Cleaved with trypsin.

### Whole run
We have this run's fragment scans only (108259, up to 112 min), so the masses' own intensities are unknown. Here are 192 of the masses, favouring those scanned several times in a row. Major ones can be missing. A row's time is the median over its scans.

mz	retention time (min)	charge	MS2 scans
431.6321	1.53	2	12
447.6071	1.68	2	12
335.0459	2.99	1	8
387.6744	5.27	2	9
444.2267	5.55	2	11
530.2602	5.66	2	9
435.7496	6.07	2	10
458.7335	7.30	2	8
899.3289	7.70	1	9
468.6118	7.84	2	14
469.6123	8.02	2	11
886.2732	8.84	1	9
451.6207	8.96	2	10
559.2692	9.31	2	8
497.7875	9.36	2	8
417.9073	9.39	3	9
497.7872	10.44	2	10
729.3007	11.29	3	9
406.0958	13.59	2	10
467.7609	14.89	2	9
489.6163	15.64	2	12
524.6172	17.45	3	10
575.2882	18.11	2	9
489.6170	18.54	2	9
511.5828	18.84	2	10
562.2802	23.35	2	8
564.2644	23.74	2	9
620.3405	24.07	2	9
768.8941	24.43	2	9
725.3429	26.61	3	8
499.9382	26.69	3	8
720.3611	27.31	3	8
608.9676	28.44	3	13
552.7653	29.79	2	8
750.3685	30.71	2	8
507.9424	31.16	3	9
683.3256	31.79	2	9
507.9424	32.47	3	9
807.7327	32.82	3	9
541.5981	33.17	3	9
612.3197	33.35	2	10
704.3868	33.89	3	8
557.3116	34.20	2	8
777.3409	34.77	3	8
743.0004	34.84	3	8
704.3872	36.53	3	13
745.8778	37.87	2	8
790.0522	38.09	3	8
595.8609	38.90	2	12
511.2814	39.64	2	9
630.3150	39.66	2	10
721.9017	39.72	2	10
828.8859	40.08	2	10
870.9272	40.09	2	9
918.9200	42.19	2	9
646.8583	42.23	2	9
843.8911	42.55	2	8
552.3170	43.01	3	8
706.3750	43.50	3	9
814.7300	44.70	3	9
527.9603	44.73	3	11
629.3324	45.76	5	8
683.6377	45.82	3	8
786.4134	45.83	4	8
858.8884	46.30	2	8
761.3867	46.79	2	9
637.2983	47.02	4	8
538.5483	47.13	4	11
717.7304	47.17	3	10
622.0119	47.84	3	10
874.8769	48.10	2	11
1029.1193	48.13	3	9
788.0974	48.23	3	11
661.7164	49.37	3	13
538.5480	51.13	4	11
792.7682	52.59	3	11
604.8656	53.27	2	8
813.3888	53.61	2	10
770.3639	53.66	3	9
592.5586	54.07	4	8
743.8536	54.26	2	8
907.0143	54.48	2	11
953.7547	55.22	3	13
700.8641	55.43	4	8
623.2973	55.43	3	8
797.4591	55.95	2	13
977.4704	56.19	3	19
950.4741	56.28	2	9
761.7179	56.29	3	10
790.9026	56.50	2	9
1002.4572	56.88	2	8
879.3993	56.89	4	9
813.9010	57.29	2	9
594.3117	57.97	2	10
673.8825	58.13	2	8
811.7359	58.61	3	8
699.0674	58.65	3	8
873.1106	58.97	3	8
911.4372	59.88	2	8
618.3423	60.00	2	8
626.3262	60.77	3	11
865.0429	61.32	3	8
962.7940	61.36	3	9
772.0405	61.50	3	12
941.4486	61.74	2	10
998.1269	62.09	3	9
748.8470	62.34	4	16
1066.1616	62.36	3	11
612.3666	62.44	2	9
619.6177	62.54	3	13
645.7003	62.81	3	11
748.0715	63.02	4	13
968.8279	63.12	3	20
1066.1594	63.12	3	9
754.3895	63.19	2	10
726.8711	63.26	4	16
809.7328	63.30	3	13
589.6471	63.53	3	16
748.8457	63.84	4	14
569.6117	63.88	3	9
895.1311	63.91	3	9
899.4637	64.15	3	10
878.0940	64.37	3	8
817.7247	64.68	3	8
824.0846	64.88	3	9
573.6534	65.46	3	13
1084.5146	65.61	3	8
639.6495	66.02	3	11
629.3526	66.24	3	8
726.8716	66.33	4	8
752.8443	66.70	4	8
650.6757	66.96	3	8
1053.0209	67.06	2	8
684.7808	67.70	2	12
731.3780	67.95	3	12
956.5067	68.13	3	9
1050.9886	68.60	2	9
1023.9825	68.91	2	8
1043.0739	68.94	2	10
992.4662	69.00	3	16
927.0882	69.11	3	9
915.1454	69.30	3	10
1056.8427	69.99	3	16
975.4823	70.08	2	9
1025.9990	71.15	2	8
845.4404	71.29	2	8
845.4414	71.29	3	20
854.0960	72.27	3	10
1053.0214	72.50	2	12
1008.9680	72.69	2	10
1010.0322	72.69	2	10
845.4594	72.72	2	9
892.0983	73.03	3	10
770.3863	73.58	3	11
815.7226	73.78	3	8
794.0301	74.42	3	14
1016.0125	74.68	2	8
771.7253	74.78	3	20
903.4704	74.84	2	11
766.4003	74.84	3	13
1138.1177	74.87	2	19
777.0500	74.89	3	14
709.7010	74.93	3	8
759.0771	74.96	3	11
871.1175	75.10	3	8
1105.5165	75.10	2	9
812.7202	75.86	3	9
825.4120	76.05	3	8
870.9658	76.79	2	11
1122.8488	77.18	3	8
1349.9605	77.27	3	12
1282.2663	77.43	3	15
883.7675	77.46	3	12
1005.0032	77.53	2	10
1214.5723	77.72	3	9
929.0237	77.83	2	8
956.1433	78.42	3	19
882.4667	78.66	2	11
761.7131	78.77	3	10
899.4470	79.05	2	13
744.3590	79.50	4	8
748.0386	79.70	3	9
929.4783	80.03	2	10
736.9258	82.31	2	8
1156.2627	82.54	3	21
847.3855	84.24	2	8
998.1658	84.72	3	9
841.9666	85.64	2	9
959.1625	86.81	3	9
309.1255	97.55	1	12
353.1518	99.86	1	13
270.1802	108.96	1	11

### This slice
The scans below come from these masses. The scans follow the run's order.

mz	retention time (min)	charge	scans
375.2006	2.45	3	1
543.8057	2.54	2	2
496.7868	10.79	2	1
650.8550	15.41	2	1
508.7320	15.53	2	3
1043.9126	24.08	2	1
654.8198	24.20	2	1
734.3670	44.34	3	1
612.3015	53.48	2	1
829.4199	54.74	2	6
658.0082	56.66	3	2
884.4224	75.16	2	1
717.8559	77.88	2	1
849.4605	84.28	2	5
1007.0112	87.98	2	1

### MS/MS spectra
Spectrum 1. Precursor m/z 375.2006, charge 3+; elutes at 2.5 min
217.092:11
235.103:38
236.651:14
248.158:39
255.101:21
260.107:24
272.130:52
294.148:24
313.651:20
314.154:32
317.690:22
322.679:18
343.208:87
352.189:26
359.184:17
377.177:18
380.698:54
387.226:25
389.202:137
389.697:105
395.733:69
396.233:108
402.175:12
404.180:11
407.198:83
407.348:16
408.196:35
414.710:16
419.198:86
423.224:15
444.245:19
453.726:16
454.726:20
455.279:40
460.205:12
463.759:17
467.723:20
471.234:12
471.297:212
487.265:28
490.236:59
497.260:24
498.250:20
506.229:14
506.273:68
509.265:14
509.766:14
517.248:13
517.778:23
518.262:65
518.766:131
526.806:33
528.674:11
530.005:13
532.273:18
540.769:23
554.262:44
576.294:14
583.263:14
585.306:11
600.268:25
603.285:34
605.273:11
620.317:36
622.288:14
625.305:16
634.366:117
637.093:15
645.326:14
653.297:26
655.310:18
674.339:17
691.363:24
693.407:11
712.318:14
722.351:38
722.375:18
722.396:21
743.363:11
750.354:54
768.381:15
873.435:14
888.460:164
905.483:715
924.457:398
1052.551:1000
Fragment assignments: y4 at 471.297, y5 at 634.366, y6(2+) at 395.733, y7 at 905.483, y8 at 1052.551, b4 at 490.236, b5 at 653.297, b6 at 750.354, y6-NH3(2+) at 387.226, y7-NH3 at 888.460, y7-H2O(2+) at 444.245, y8-H2O(2+) at 517.778, y8-NH3(2+) at 518.262, a5 at 625.305, a6 at 722.351, internal DR at 272.130, internal FDR at 419.198
Likeliest peptide: AFDRYPARK (99%)

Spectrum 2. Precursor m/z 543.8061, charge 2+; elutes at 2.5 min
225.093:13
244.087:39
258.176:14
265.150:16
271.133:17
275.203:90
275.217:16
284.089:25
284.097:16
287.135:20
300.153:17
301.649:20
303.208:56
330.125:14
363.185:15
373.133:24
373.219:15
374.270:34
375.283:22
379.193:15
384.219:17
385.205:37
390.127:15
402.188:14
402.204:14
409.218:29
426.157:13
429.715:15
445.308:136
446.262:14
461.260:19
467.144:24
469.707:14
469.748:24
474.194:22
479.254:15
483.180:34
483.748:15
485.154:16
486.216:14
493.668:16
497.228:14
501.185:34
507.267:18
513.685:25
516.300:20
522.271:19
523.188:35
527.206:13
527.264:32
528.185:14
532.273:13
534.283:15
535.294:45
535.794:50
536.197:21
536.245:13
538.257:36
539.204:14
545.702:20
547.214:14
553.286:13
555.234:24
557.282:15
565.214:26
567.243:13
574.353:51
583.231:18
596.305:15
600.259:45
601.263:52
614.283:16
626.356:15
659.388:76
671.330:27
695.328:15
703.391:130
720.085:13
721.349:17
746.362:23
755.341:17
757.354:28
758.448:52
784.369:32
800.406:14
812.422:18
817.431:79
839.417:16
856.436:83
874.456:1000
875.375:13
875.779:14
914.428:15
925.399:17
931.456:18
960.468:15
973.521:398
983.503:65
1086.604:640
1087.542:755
Fragment assignments: y2 at 275.203, y3 at 374.270, y4 at 445.308, y5 at 574.353, y6 at 703.391, y7 at 817.431, y7(2+) at 409.218, y8 at 874.456, y9 at 973.521, b4 at 384.219, b8 at 812.422, y2-NH3 at 258.176, y7-NH3 at 800.406, y8-H2O at 856.436, b7-H2O at 695.328, parent-NH3(2+) at 535.294, parent at 1086.604, internal EAV at 300.153, internal EEA at 330.125, internal NEE at 373.133, parent-NH3(2+) iso1 at 535.794
Likeliest peptide: LVGNEEAVKK (99%)

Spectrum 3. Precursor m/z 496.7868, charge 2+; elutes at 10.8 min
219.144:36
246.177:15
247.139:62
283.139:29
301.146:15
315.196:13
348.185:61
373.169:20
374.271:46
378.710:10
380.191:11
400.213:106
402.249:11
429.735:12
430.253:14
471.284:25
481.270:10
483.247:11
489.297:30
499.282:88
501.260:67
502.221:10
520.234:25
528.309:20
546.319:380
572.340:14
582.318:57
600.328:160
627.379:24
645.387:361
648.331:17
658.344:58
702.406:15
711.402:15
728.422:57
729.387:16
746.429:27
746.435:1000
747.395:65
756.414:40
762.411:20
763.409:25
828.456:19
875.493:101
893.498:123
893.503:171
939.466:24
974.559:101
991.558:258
Fragment assignments: y2 at 246.177, y3 at 374.271, y4 at 489.297, y5 at 546.319, y6 at 645.387, y7 at 746.435, y8 at 893.503, b2 at 247.139, b3 at 348.185, b7 at 747.395, y4-H2O at 471.284, y5-H2O at 528.309, y6-H2O at 627.379, y7-H2O at 728.422, y8-H2O at 875.493, b7-H2O at 729.387, b8-H2O at 828.456, a2 at 219.144, internal GDK at 301.146, internal TVGD at 373.169, internal VGDK at 400.213
Likeliest peptide: VFTVGDKVK (99%)

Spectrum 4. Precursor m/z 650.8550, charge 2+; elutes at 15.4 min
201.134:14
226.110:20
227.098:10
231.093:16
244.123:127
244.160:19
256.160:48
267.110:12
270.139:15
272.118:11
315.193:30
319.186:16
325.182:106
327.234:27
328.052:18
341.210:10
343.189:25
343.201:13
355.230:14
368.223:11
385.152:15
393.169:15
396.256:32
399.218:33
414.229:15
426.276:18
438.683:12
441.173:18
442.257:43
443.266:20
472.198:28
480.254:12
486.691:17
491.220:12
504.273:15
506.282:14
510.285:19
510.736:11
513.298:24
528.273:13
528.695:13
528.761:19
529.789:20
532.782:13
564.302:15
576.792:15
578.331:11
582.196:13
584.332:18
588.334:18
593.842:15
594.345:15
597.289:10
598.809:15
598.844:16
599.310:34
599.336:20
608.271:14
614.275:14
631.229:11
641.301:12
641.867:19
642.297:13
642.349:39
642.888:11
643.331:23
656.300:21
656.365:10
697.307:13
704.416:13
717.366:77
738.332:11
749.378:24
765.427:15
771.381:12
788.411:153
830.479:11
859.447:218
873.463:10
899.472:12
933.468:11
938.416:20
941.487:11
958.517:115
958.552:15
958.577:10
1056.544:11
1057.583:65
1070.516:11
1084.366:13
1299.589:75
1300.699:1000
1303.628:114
Fragment assignments: y5 at 588.334, y6 at 717.366, y7 at 788.411, y8 at 859.447, y9 at 958.517, y10 at 1057.583, b2 at 244.123, b3 at 343.201, b4 at 442.257, b5 at 513.298, b6 at 584.332, b9 at 941.487, b10(2+) at 528.273, y7-NH3 at 771.381, b2-NH3 at 227.098, b3-H2O at 325.182, parent-NH3(2+) at 642.349, parent at 1300.699, internal EVEN at 472.198
Likeliest peptide: DKVVAAEVENVK (99%)

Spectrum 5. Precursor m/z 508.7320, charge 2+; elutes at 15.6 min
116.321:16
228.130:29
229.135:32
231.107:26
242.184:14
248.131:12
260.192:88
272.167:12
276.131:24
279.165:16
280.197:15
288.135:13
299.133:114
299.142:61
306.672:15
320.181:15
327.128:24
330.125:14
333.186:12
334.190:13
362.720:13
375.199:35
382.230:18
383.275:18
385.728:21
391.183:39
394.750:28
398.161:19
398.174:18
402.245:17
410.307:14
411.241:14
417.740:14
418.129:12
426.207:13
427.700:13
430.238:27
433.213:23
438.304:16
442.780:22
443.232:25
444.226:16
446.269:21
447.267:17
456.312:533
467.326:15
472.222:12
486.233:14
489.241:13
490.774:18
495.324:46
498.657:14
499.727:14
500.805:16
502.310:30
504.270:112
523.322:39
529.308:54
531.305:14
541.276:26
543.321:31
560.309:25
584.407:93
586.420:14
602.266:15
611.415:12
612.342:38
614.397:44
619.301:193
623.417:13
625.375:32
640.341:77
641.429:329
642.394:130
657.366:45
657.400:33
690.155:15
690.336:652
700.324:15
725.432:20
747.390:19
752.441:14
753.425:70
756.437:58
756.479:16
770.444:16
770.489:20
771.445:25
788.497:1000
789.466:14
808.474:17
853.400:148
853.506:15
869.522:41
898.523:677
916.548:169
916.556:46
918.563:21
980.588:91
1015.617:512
Fragment assignments: nothing assigned
Likeliest peptide: not identified

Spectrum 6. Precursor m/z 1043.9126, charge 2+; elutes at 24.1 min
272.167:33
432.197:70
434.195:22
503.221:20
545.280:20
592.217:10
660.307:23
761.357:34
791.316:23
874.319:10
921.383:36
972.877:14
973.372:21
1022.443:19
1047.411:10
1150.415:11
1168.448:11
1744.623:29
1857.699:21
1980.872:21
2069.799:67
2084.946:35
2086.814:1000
Fragment assignments: y2 at 272.167, y3 at 432.197, y4 at 545.280, y5 at 660.307, y6 at 761.357, y7 at 921.383, y8 at 1022.443, y13 at 1744.623, y14 at 1857.699, y15(2+) at 972.877, b5 at 503.221, b7 at 791.316, parent at 2086.814, y15(2+) iso1 at 973.372
Likeliest peptide: AASIC[+57.0215]C[+57.0215]QC[+57.0215]NTC[+57.0215]TDLC[+57.0215]PR (99%)

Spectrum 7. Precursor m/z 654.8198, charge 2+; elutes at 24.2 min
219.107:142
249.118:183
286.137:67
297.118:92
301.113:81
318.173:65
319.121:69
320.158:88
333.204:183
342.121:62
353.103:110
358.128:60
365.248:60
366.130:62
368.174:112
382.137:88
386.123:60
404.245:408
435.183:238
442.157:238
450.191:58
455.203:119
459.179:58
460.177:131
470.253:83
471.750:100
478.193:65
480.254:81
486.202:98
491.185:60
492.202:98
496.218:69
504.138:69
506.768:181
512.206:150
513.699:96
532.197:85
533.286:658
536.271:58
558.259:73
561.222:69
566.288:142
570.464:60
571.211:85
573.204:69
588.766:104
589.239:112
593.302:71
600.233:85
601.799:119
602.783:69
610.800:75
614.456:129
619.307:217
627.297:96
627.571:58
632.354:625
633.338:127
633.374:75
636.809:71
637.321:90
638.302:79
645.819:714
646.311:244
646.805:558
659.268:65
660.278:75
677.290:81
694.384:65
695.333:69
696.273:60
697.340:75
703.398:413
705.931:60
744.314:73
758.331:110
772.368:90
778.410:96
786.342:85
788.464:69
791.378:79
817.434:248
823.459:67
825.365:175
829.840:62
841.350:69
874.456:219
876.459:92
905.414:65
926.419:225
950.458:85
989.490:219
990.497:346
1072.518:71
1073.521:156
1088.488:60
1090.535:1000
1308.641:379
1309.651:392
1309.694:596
Fragment assignments: y4 at 404.245, y5 at 533.286, y6 at 632.354, y7 at 703.398, y8 at 817.434, y9 at 874.456, y10 at 989.490, y11 at 1090.535, y12(2+) at 619.307, b2 at 219.107, b3 at 320.158, b4 at 435.183, b5 at 492.202, b7 at 677.290, b9 at 905.414, y11-H2O at 1072.518, y11-NH3 at 1073.521, y12-NH3(2+) at 610.800, b7-H2O at 659.268, b8-H2O at 758.331, parent-H2O(2+) at 645.819, parent-NH3(2+) at 646.311, parent at 1308.641, parent iso1 at 1309.651
Likeliest peptide: AFTDGNAVEASVK (99%)

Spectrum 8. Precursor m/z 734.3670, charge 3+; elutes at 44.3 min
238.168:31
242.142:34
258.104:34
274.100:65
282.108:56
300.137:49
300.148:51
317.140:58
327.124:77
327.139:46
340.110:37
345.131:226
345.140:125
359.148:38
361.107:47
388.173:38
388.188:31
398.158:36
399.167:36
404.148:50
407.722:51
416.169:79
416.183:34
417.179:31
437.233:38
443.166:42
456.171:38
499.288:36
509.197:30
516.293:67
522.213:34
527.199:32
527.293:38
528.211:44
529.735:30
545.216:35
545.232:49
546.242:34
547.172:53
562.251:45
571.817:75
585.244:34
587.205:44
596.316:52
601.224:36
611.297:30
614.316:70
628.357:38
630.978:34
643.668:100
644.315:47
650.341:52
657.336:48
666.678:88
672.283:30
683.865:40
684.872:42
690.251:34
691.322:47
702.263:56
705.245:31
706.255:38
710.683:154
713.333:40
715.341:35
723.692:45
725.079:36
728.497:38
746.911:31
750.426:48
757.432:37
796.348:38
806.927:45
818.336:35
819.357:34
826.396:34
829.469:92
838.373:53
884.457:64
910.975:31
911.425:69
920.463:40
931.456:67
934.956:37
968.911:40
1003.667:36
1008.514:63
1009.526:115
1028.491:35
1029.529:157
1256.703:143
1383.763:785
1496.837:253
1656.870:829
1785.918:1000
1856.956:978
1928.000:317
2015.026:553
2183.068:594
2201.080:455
Fragment assignments: y6 at 757.432, y7(2+) at 407.722, y9 at 1029.529, y10(2+) at 571.817, y11(2+) at 628.357, y12 at 1383.763, y13 at 1496.837, y14 at 1656.870, y15 at 1785.918, y16 at 1856.956, y17 at 1928.000, y18 at 2015.026, y19(3+) at 710.683, b3 at 274.100, b4 at 345.140, b5 at 416.183, b6 at 545.216, b7 at 705.245, b8 at 818.336, y12-NH3(2+) at 683.865, y15-H2O(2+) at 884.457, y16-NH3(2+) at 920.463, b4-H2O at 327.124, parent at 2201.080
Likeliest peptide: ADSAAEC[+57.0215]IQLISQGERPTVR (99%)

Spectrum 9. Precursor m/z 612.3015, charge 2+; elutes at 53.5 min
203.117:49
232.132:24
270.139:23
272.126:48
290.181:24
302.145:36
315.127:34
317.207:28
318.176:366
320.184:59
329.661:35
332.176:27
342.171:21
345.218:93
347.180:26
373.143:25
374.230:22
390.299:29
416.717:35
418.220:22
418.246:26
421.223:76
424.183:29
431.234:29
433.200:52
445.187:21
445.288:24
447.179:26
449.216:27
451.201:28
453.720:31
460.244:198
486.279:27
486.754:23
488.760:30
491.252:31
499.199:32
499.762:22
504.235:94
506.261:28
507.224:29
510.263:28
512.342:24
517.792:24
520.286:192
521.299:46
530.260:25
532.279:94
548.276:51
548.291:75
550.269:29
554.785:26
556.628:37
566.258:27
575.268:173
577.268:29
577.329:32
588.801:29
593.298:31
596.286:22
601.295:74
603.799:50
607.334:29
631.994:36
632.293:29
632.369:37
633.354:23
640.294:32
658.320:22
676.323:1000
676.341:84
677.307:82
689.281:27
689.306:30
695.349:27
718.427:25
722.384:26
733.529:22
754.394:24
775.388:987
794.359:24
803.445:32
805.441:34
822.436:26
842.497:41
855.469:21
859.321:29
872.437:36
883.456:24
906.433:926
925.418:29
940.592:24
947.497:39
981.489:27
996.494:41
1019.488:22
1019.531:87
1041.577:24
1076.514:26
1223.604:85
Fragment assignments: y3 at 345.218, y4 at 460.244, y5 at 575.268, y6 at 676.323, y7 at 775.388, y8 at 906.433, y8(2+) at 453.720, y9 at 1019.531, y9(2+) at 510.263, y10 at 1076.514, b3 at 318.176, b4 at 449.216, b5 at 548.291, y6-H2O at 658.320, y6-H2O(2+) at 329.661, y10-NH3(2+) at 530.260, a3 at 290.181, a4 at 421.223, parent-NH3(2+) at 603.799, parent at 1223.604, internal TDDI at 445.187
Likeliest peptide: FGIMVTDDIGR (99%)

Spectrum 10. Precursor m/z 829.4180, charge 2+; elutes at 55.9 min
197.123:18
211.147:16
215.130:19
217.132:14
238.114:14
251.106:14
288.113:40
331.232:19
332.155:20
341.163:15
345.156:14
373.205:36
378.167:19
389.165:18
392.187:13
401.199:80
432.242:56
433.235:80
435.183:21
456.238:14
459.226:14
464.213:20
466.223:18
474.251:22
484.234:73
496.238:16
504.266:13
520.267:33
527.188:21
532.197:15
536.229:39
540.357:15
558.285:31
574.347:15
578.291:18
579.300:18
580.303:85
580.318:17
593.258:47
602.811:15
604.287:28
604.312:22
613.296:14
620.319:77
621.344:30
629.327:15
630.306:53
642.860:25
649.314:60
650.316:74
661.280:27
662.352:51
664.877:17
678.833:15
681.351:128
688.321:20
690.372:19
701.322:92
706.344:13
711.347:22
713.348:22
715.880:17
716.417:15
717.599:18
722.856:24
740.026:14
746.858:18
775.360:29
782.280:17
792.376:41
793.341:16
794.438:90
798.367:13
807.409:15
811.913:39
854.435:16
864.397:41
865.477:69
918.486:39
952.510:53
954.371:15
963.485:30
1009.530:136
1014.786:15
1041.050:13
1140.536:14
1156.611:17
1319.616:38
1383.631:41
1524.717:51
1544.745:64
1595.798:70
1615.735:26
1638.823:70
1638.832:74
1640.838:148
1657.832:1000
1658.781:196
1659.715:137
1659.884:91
Fragment assignments: y5 at 433.235, y6 at 580.303, y7 at 681.351, y8 at 794.438, y9 at 865.477, y10 at 952.510, y11 at 1009.530, y12 at 1156.611, y13(2+) at 629.327, y16 at 1544.745, b4 at 401.199, b6 at 649.314, b7 at 706.344, b9 at 864.397, y13-H2O(2+) at 620.319, y15-H2O(2+) at 713.348, b2-H2O at 197.123, b5-H2O at 484.234, b7-H2O at 688.321, b8-H2O at 775.360, a4 at 373.205, parent at 1657.832, internal ETF at 378.167, internal TGET at 389.165, internal GETF at 435.183
Likeliest peptide: LTGETFGSALTFGAASK (99%)

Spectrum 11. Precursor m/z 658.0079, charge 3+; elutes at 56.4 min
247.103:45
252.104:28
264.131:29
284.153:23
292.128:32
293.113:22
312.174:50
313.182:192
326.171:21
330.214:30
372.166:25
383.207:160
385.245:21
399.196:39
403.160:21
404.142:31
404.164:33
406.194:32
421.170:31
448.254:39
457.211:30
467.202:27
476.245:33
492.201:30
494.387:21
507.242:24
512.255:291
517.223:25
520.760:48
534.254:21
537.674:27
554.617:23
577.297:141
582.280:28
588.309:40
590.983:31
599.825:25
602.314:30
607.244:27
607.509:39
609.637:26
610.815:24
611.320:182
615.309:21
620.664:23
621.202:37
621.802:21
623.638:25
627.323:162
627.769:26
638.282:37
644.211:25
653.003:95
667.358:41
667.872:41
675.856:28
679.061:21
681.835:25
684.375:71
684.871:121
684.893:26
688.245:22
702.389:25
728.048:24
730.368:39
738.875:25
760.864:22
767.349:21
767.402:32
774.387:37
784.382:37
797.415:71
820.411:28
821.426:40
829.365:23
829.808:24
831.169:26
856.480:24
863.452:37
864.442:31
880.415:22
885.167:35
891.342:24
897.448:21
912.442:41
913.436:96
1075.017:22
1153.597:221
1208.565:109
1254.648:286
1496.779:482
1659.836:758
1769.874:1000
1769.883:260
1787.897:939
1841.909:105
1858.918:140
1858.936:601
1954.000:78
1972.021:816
Fragment assignments: y2 at 312.174, y3 at 383.207, y4 at 512.255, y5 at 611.320, y6 at 797.415, y6(2+) at 399.196, y7 at 912.442, y8(2+) at 520.760, y9 at 1153.597, y9(2+) at 577.297, y10 at 1254.648, y11(2+) at 684.375, y12 at 1496.779, y13 at 1659.836, y14 at 1787.897, y15 at 1858.936, b3 at 313.182, b4 at 476.245, b10(2+) at 588.309, y11-NH3(2+) at 675.856, y13-H2O(2+) at 821.426, y14-H2O at 1769.883, y15-NH3 at 1841.909, a4 at 448.254, parent at 1972.021, internal QY-CO at 264.131, internal QY at 292.128, internal YE at 293.113, internal QYE-H2O at 403.160, internal YEL at 406.194, internal QYE at 421.170, internal YELT at 507.242, internal QYEL at 534.254
Likeliest peptide: LAQYELTLKDWVEAHR (99%)

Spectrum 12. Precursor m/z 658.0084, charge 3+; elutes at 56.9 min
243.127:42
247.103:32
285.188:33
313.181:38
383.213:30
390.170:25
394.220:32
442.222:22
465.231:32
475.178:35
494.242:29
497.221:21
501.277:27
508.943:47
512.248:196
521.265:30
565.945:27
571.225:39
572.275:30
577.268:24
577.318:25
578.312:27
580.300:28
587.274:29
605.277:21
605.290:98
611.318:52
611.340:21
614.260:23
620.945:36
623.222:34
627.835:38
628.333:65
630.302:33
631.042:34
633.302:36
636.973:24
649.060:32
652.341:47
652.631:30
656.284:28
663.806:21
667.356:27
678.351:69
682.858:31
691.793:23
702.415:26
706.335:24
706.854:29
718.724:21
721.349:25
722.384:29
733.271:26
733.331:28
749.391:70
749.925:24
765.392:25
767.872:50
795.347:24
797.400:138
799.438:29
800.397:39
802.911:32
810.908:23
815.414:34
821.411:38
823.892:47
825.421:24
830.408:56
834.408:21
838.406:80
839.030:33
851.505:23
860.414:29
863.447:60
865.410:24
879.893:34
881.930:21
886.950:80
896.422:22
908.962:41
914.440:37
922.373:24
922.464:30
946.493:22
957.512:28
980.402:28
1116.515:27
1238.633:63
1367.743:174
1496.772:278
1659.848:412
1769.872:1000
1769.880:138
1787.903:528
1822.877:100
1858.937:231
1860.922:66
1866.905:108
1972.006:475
Same precursor as scan 11 and at about the same time. Shared peaks include scan 11's y3, y4, y5, y6, y12, y13, y14 and y15.
Fragment assignments: y3 at 383.213, y4 at 512.248, y5 at 611.318, y6 at 797.400, y9(2+) at 577.318, y10(2+) at 627.835, y11 at 1367.743, y12 at 1496.772, y13 at 1659.848, y14 at 1787.903, y15 at 1858.937, b3 at 313.181, b5 at 605.290, y4-H2O at 494.242, y13-H2O(2+) at 821.411, y14-H2O at 1769.880, b5-H2O at 587.274, b12-NH3(2+) at 722.384, a3 at 285.188, parent-NH3(3+) at 652.341
Likeliest peptide: LAQYELTLKDWVEAHR (99%)

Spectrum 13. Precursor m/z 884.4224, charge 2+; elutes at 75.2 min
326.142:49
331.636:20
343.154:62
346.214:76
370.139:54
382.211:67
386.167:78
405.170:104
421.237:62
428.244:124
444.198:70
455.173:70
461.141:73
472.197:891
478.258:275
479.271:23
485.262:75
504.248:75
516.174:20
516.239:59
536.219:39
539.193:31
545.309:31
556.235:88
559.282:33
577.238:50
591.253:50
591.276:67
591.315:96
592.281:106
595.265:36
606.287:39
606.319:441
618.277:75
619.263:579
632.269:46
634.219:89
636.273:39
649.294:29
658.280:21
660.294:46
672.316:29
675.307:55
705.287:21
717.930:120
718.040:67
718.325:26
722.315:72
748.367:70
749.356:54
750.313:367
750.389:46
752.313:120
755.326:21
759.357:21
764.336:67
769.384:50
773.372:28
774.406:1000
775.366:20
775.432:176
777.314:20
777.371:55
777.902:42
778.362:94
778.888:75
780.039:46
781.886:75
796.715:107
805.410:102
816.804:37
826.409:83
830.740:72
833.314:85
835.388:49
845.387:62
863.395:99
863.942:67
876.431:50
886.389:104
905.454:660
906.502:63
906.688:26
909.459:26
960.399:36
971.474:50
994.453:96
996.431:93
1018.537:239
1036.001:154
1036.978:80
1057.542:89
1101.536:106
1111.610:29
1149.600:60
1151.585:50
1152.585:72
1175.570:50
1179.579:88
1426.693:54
Fragment assignments: y4 at 478.258, y6 at 606.319, y8 at 774.406, y9 at 905.454, y10 at 1018.537, y11 at 1149.600, y14(2+) at 777.371, b3 at 343.154, b4 at 472.197, b5 at 619.263, b6 at 750.313, b7 at 863.395, b8 at 994.453, b4-NH3 at 455.173, b7-H2O at 845.387, a5 at 591.276, a6 at 722.315
Likeliest peptide: DVQEFMIMPAGAPSFK (99%)

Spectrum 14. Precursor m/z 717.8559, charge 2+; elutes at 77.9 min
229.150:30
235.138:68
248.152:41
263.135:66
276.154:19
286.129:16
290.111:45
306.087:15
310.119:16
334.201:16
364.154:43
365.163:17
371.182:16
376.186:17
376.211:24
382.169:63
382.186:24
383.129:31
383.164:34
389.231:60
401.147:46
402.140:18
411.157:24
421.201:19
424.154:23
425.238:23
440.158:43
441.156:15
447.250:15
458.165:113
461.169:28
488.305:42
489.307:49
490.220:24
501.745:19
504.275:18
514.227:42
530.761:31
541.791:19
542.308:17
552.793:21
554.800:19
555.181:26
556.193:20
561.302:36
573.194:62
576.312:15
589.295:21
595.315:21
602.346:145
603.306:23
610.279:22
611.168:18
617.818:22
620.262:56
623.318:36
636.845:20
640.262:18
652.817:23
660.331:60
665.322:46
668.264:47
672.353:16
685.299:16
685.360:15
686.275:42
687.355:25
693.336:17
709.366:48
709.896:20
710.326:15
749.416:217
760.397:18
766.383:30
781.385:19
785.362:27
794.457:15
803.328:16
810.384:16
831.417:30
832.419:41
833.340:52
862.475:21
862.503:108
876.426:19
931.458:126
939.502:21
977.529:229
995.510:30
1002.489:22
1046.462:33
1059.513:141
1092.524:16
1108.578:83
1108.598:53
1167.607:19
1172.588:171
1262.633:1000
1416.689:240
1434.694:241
Fragment assignments: y2 at 276.154, y3 at 389.231, y4 at 488.305, y5 at 602.346, y6 at 749.416, y7 at 862.503, y8 at 977.529, y9 at 1108.578, y11 at 1262.633, y12(2+) at 660.331, b5 at 458.165, b6 at 573.194, b7 at 686.275, b8 at 833.340, b10 at 1046.462, y11-NH3(2+) at 623.318, b5-H2O at 440.158, b6-H2O at 555.181, b7-H2O at 668.264, parent at 1434.694, internal DLF at 376.186, internal PGMD at 401.147, internal PGMDL at 514.227
Likeliest peptide: DGPGMDLFNVLEK (90%)
Probably mixed in: YVIGAFEM[+15.9949]LFTK [z=2] - b5 at 504.275, y7 at 931.458, y8 at 1002.489, y9 at 1059.513, y10 at 1172.588

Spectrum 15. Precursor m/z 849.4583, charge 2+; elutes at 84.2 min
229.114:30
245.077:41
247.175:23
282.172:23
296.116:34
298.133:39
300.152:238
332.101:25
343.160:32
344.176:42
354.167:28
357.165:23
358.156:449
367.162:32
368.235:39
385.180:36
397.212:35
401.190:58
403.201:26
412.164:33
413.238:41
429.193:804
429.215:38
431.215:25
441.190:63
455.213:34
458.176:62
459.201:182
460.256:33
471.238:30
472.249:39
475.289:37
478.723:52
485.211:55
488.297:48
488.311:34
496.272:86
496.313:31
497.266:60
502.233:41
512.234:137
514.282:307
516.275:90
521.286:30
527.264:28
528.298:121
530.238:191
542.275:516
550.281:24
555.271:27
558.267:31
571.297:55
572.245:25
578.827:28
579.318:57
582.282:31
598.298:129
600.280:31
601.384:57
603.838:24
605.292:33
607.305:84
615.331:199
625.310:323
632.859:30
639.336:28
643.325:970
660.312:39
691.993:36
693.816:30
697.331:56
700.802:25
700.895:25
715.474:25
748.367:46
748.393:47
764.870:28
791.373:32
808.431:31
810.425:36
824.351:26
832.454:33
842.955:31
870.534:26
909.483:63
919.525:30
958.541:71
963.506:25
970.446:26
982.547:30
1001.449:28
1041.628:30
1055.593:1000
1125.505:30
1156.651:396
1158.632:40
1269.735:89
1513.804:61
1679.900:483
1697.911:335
Fragment assignments: y4 at 488.311, y5 at 601.384, y8 at 958.541, y9 at 1055.593, y9(2+) at 528.298, y10 at 1156.651, y10(2+) at 578.827, y11 at 1269.735, y13 at 1513.804, b3 at 300.152, b4 at 429.193, b5 at 542.275, b6 at 643.325, y13-H2O(2+) at 748.393, b6-H2O at 625.310, a5 at 514.282, a6 at 615.331, parent at 1697.911, internal DE at 245.077, internal LDE at 358.156, internal PDEI at 455.213
Likeliest peptide: ALDELTPDEIIEIVK (99%)

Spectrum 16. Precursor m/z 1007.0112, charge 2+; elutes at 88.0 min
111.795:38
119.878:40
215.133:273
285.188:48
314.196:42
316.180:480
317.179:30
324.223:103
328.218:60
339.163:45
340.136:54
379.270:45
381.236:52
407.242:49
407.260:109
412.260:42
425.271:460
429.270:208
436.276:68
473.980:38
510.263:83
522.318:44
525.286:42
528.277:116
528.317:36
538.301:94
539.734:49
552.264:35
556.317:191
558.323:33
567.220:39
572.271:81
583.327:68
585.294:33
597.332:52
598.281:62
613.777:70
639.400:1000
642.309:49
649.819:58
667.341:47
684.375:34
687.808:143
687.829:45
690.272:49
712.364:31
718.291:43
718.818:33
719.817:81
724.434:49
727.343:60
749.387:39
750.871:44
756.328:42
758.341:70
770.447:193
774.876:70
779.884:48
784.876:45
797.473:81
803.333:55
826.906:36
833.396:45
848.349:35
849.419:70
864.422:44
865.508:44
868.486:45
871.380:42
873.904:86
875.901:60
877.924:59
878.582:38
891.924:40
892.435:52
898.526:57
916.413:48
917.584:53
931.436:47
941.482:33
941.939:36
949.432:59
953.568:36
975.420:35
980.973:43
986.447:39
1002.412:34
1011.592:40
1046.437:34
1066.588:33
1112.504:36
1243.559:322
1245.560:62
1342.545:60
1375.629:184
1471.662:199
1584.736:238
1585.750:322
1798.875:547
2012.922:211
Fragment assignments: y3 at 316.180, y4 at 429.270, y6 at 639.400, y7 at 770.447, y9 at 1011.592, b6 at 528.277, b7 at 642.309, b9 at 871.380, b10 at 1002.412, b12 at 1243.559, b14 at 1471.662, b15 at 1584.736, b17 at 1798.875, b6-H2O at 510.263, internal PII at 324.223, internal IIT at 328.218, internal PIIT at 425.271, b15 iso1 at 1585.750
Likeliest peptide: GAALSQNDNMLQMPIITPV (99%)

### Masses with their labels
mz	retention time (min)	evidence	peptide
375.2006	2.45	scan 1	AFDRYPARK
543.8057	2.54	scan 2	LVGNEEAVKK
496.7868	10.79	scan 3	VFTVGDKVK
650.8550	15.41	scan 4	DKVVAAEVENVK
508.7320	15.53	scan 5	no label
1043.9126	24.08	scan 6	AASIC[+57.0215]C[+57.0215]QC[+57.0215]NTC[+57.0215]TDLC[+57.0215]PR
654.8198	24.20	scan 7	AFTDGNAVEASVK
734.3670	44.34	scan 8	ADSAAEC[+57.0215]IQLISQGERPTVR
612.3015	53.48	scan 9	FGIMVTDDIGR
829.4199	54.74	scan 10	LTGETFGSALTFGAASK
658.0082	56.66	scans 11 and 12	LAQYELTLKDWVEAHR
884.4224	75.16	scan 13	DVQEFMIMPAGAPSFK
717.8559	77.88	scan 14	DGPGMDLFNVLEK
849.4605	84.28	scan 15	ALDELTPDEIIEIVK
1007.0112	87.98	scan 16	GAALSQNDNMLQMPIITPV